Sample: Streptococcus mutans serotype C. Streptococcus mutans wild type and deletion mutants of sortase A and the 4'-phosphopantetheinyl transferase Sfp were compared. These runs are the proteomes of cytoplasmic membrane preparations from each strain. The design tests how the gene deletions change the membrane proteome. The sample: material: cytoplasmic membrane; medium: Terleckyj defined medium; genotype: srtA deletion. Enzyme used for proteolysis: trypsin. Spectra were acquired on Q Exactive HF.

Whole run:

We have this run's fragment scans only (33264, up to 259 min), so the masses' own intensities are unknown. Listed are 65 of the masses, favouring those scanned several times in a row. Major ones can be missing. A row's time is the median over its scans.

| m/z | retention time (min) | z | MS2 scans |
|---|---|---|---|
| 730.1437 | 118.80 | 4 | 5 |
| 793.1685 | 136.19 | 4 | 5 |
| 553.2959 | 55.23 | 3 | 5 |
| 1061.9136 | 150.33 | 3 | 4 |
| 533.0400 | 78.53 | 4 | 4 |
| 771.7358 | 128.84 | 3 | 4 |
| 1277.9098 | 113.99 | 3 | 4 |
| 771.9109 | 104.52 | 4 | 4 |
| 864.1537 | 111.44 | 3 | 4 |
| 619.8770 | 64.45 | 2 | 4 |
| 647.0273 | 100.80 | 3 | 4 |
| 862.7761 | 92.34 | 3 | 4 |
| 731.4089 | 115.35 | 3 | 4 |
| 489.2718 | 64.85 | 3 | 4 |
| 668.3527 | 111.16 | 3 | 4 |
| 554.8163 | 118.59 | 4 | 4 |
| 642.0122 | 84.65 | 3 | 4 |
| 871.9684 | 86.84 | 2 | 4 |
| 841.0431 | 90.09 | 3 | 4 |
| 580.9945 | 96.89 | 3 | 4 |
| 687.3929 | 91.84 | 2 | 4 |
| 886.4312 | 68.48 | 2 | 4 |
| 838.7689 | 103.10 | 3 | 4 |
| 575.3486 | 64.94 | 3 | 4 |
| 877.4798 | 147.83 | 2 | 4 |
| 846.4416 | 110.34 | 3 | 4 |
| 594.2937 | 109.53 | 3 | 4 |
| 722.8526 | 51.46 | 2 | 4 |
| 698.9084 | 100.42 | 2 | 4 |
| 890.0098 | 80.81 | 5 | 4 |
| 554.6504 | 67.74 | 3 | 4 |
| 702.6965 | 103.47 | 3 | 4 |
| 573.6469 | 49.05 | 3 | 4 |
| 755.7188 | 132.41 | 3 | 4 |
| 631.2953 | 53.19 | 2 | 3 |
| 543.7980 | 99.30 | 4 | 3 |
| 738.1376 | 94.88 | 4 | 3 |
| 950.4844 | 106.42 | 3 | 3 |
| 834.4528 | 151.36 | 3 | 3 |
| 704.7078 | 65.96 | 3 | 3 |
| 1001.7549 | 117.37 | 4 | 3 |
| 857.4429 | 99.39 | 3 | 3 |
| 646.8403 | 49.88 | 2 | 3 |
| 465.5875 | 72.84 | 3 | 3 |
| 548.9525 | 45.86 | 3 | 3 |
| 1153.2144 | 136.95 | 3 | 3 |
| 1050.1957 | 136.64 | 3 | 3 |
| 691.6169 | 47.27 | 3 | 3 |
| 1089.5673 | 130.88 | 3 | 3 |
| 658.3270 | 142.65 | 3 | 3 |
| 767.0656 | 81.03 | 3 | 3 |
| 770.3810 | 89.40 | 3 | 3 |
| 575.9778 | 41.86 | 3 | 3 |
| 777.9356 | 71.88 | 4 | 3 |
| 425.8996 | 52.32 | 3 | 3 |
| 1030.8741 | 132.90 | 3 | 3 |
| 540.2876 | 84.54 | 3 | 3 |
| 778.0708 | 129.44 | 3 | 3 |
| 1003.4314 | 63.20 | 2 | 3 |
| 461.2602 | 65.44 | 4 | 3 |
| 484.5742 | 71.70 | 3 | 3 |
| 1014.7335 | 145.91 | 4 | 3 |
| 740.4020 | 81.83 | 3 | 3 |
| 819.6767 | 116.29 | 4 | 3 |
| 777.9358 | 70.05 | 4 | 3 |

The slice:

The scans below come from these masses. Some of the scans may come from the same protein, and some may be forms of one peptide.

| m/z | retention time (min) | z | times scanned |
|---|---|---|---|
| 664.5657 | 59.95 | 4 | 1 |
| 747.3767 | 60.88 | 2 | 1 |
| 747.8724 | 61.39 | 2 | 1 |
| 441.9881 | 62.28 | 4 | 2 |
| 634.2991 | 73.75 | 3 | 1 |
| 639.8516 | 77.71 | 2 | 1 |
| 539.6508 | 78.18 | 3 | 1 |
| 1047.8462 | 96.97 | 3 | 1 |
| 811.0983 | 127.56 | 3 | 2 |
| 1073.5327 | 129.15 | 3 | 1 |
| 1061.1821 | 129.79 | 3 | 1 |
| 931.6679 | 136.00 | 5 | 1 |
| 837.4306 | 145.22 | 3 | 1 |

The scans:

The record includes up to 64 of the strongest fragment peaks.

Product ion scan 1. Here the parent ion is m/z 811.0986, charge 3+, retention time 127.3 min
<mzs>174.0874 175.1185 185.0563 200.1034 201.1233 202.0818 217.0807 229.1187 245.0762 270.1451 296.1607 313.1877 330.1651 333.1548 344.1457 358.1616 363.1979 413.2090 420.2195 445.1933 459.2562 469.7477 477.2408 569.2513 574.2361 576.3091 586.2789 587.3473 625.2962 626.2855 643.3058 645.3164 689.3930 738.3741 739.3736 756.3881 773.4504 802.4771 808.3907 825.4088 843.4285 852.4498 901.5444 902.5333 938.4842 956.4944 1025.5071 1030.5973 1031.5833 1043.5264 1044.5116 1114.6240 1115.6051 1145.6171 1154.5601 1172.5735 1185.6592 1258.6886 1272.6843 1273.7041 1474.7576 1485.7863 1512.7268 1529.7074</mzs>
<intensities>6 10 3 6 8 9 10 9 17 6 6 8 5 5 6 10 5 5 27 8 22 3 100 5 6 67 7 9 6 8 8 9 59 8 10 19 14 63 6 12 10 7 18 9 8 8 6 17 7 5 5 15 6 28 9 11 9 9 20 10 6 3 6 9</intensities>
What each peak is: no assignments
Possible sequences: none found
A peptide near this m/z would explain some peaks: QALSDAGLSLSEIDEVILVGGSTR, charge 3, m/z 810.76; its peaks: 175.1185 is y1, 200.1034 is b2, 313.1877 is b3, 363.1979 is y3, 420.2195 is y4, 477.2408 is y5, 576.3091 is y6, 586.2789 is b6, 643.3058 is b7, 689.3930 is y7, 756.3881 is b8, 802.4771 is y8, 901.5444 is y9, 1145.6171 is y11, 1172.5735 is b12

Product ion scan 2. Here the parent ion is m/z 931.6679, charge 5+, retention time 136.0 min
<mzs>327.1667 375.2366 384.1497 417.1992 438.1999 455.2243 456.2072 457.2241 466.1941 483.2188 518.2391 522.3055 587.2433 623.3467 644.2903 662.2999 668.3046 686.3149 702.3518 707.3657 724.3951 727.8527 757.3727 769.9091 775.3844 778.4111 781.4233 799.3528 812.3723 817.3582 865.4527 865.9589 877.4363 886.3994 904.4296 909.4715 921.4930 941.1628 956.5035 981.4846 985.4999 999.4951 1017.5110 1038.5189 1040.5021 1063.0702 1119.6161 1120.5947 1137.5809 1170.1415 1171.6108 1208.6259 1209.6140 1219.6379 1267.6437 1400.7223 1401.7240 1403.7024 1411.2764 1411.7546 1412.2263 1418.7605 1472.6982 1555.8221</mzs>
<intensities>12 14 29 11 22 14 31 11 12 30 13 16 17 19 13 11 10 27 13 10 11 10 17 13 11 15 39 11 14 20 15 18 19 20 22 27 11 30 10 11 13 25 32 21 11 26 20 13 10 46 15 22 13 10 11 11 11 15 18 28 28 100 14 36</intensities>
What each peak is: no assignments
Possible sequences: no peptide assigned

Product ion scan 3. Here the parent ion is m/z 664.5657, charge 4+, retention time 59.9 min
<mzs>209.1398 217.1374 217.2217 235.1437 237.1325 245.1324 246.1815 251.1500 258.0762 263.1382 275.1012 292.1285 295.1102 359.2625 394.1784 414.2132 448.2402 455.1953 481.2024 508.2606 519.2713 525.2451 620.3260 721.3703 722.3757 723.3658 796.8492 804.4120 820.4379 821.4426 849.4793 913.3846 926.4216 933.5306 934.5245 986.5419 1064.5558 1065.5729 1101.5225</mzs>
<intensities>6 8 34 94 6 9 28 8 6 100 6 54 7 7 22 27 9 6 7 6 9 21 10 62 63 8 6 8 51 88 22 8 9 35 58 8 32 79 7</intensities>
What each peak is: 292.1285 is b2, 246.1815 is y2, 849.4793 is y7, 926.4216 is y15 2+, 804.4120 is b6, 986.5419 is y8, 359.2625 is y3, 275.1012 is b2-NH3, 455.1953 is b3
Possible sequences: {"YQYIHVDEYQDTNHAQYQLVK": 0.90}

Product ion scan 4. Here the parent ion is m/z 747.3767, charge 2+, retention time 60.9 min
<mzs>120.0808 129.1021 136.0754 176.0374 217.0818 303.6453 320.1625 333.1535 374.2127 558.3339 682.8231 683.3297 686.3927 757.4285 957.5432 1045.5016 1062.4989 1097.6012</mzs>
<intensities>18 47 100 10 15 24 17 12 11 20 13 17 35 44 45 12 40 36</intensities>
What each peak is: 957.5432 is y9, 757.4285 is y7, 1097.6012 is y11-CH4SO, 686.3927 is y6, 558.3339 is y5, 120.0808 is imm F, 333.1535 is b3, 374.2127 is y3
Possible sequences: {"FGQGM(ox)SLAQALQAR": 0.90}

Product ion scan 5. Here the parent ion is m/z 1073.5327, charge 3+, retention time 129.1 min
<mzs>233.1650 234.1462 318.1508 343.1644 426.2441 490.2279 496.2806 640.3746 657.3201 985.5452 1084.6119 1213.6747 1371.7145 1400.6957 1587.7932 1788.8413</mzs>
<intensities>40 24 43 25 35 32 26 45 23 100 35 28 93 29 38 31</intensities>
What each peak is: 985.5452 is y9, 1371.7145 is y13, 640.3746 is y6, 233.1650 is a2, 1587.7932 is y15, 426.2441 is y4, 1084.6119 is y10, 490.2279 is b4, 657.3201 is b6-NH3
Possible sequences: {"FLNDLALIADTDEAESESAEVTLMTLHAAK": 0.90}

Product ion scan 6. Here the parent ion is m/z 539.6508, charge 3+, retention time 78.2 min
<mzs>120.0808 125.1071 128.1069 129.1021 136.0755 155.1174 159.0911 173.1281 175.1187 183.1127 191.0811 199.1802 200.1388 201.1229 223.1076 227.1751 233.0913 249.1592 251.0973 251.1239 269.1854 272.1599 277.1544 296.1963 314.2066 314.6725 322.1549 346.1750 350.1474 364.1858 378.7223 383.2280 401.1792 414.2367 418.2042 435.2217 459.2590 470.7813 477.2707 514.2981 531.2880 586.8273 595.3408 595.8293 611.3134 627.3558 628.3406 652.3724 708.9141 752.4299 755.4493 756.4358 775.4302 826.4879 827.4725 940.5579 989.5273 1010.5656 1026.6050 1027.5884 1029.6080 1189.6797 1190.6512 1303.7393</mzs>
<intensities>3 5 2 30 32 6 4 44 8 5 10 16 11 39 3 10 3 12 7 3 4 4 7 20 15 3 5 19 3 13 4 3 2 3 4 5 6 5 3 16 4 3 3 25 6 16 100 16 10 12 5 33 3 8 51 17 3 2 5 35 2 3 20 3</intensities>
What each peak is: no assignments
Possible sequences: none found

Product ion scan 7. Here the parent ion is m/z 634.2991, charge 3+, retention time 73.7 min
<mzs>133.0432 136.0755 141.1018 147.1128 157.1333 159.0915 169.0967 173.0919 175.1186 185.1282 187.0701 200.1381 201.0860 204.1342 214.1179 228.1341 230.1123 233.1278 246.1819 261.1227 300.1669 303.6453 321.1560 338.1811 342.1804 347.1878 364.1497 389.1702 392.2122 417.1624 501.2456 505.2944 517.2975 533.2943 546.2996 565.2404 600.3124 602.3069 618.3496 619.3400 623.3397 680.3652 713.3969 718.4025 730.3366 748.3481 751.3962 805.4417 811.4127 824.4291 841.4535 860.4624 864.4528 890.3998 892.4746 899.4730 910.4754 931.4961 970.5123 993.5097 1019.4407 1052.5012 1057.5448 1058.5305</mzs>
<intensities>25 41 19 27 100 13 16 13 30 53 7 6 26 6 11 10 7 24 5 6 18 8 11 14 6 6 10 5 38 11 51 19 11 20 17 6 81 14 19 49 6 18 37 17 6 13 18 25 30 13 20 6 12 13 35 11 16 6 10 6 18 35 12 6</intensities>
What each peak is: 600.3124 is y4, 501.2456 is y3, 136.0755 is imm Y, 713.3969 is y5, 175.1186 is y1, 841.4535 is y6, 300.1669 is b2, 338.1811 is y2, 824.4291 is y6-NH3, 159.0915 is imm W, 321.1560 is y2-NH3
Possible sequences: {"LWTQNDDGEQIVYYR with an M+1 precursor": 0.85, "LWTQN(deam)DDGEQIVYYR": 0.10}
The extra dalton could be deamidation or an isotope peak.

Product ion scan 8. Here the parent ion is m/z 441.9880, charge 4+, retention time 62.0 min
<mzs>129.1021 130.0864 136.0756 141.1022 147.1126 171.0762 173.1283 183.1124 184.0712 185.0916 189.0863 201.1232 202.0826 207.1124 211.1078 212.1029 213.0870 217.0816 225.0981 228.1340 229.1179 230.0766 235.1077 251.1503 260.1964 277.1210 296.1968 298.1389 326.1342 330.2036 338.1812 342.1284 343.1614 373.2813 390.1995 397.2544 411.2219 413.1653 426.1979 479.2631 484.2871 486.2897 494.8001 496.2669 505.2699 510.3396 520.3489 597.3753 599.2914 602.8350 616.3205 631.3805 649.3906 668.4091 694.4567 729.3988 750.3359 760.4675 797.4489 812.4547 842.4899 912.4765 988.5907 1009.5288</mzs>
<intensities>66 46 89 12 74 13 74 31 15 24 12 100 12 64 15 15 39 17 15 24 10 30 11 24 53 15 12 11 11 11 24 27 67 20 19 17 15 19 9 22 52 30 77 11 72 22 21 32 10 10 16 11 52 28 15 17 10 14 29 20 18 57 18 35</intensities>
What each peak is: no assignments
Possible sequences: no peptide assigned

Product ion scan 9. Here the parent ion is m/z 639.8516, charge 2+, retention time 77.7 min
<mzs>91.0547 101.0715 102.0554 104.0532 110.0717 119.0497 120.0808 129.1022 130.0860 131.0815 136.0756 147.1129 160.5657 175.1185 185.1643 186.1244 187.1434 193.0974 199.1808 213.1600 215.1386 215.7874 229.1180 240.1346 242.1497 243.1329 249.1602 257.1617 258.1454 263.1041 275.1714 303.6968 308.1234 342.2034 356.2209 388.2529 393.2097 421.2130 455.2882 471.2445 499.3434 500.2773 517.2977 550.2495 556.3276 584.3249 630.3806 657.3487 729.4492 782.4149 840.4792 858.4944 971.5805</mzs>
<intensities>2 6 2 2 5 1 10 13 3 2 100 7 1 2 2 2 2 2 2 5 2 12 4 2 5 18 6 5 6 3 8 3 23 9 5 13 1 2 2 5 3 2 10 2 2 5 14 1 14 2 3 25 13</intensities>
What each peak is: 136.0756 is imm Y, 858.4944 is y7, 308.1234 is b3, 243.1329 is internal LE, 729.4492 is y6, 630.3806 is y5, 129.1022 is y1-H2O, 971.5805 is y8, 388.2529 is y3, 517.2977 is y4, 342.2034 is internal LEV, 275.1714 is y2, 147.1129 is y1, 258.1454 is y2-NH3, 101.0715 is imm Q, 471.2445 is internal EVLE, 356.2209 is y6-H2O 2+, 257.1617 is y2-H2O, 213.1600 is internal VL, 242.1497 is internal IQ, 229.1180 is internal EV, 130.0860 is y1-NH3, 840.4792 is y7-H2O, 102.0554 is imm E, 215.1386 is internal LE-CO, 550.2495 is b5, 455.2882 is internal LEVL, 185.1643 is internal VL-CO, 500.2773 is y4-NH3, 421.2130 is b4, 393.2097 is a4
Possible sequences: {"SGYLEVLEIQK": 0.99}

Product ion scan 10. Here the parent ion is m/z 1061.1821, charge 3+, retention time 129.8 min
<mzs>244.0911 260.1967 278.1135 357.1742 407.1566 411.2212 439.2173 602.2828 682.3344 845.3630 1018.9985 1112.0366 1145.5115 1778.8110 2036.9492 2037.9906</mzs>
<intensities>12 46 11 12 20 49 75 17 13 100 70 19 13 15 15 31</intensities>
What each peak is: no assignments
Possible sequences: unidentified

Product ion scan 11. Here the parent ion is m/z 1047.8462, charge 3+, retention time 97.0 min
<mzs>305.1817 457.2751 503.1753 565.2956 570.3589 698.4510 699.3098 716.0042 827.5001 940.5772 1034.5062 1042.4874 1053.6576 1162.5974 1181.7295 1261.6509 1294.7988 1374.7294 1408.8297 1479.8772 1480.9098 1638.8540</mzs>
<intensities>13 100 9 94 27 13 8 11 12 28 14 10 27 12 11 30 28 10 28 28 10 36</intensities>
What each peak is: 565.2956 is y5, 1261.6509 is y11, 1034.5062 is y9, 305.1817 is y3, 1162.5974 is y10, 1374.7294 is y12, 699.3098 is b8-NH3
Possible sequences: {"GALSMANAGPNTN(deam)GSQFFIVQNQNLPYSAK with an M+1 precursor": 0.25, "GALSMANAGPNTNGSQFFIVQNQNLPYSAK with an M+2 precursor": 0.20, "GALSMAN(deam)AGPNTNGSQFFIVQNQNLPYSAK with an M+1 precursor": 0.05}
The extra dalton could be deamidation or an isotope peak.

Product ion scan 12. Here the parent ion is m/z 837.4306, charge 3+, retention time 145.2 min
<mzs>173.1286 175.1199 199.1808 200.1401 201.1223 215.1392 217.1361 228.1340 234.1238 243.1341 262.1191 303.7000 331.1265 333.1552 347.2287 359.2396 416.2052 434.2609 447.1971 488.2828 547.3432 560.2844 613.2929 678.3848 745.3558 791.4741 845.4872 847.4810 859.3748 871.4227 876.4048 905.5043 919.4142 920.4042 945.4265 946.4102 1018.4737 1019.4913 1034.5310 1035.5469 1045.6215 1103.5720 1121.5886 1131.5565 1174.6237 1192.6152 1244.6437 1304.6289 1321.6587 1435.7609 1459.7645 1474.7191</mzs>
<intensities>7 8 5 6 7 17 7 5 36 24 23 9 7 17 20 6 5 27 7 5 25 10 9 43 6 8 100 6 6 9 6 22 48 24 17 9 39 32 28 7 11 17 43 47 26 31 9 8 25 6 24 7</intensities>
What each peak is: 1121.5886 is y10, 678.3848 is y6, 234.1238 is a2, 1192.6152 is y11, 434.2609 is y4, 1174.6237 is y11-H2O, 1321.6587 is y12, 547.3432 is y5, 243.1341 is internal LE, 262.1191 is b2, 905.5043 is y8, 347.2287 is y3, 215.1392 is internal LE-CO, 333.1552 is b3, 1103.5720 is y10-H2O, 945.4265 is b9-H2O, 560.2844 is b5, 946.4102 is b9-NH3, 1304.6289 is y12-NH3, 791.4741 is y7, 201.1223 is internal SL, 447.1971 is b4, 331.1265 is internal SEN, 173.1286 is internal SL-CO, 876.4048 is b8, 200.1401 is internal NL-CO, 859.3748 is b8-NH3, 745.3558 is b7, 228.1340 is internal NL
Possible sequences: {"NFANLQGMSLLEASENIMLSSIK": 0.90}

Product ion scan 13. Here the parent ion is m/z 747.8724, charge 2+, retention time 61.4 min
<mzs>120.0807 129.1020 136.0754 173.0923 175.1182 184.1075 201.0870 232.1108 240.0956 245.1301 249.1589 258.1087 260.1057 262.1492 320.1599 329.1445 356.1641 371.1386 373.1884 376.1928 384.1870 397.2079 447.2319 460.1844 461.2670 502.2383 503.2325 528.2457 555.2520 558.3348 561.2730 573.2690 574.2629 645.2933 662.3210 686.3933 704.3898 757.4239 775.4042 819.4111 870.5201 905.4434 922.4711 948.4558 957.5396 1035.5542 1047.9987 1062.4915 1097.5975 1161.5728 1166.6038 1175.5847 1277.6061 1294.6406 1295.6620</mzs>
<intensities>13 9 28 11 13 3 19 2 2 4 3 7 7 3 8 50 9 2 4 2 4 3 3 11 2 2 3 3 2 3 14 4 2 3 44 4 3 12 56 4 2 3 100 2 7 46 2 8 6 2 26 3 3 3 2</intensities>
What each peak is: 922.4711 is y8, 775.4042 is y7, 329.1445 is b3, 1035.5542 is y9, 662.3210 is y6, 1166.6038 is y10, 201.0870 is b2, 561.2730 is y5, 120.0807 is imm F, 175.1182 is y1, 460.1844 is b4, 173.0923 is a2, 260.1057 is internal QM, 258.1087 is internal EQ, 573.2690 is b5, 373.1884 is internal QML, 245.1301 is internal ML, 645.2933 is y6-NH3, 905.4434 is y8-NH3, 262.1492 is y2, 447.2319 is y4, 240.0956 is internal EQ-H2O, 376.1928 is y3, 232.1108 is internal QM-CO, 555.2520 is b5-H2O
Possible sequences: {"AEQMLFITNANSR": 0.99}
Likely interfering peptide: FGQGM(ox)SLAQALQAR, charge 2, m/z 747.38; its peaks: 558.3348 is y5, 686.3933 is y6, 757.4239 is y7, 957.5396 is y9

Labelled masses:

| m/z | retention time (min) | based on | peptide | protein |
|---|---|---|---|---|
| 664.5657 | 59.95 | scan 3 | YQYIHVDEYQDTNHAQYQLVK | pcrA |
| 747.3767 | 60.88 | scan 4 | FGQGM(ox)SLAQALQAR | pcrA |
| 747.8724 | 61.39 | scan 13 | AEQMLFITNANSR | pcrA |
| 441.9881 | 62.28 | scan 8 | unknown | - |
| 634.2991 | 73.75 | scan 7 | LWTQNDDGEQIVYYR with an M+1 precursor | pcrA |
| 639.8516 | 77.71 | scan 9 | SGYLEVLEIQK | pcrA |
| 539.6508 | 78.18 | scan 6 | unknown | - |
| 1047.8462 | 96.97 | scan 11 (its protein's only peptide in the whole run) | GALSMANAGPNTN(deam)GSQFFIVQNQNLPYSAK with an M+1 precursor (only a guess) | peptidylprolyl isomerase (A0AAX1JZU1), if the peptide is right (rests on one peptide) |
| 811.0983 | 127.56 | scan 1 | unknown | - |
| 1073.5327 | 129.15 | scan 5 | FLNDLALIADTDEAESESAEVTLMTLHAAK | pcrA |
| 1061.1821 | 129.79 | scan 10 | unknown | - |
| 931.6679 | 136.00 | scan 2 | unknown | - |
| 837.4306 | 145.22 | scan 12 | NFANLQGMSLLEASENIMLSSIK | pcrA |

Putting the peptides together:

- Scans 3, 4, 5, 7, 9, 12 and 13: 7 peptides of ATP-dependent DNA helicase (pcrA, A0AAX1K3J8). These scans cover residues 212-232, 306-320, 427-449, 486-496, 537-566, 609-621 and 669-682 of its 758 residues.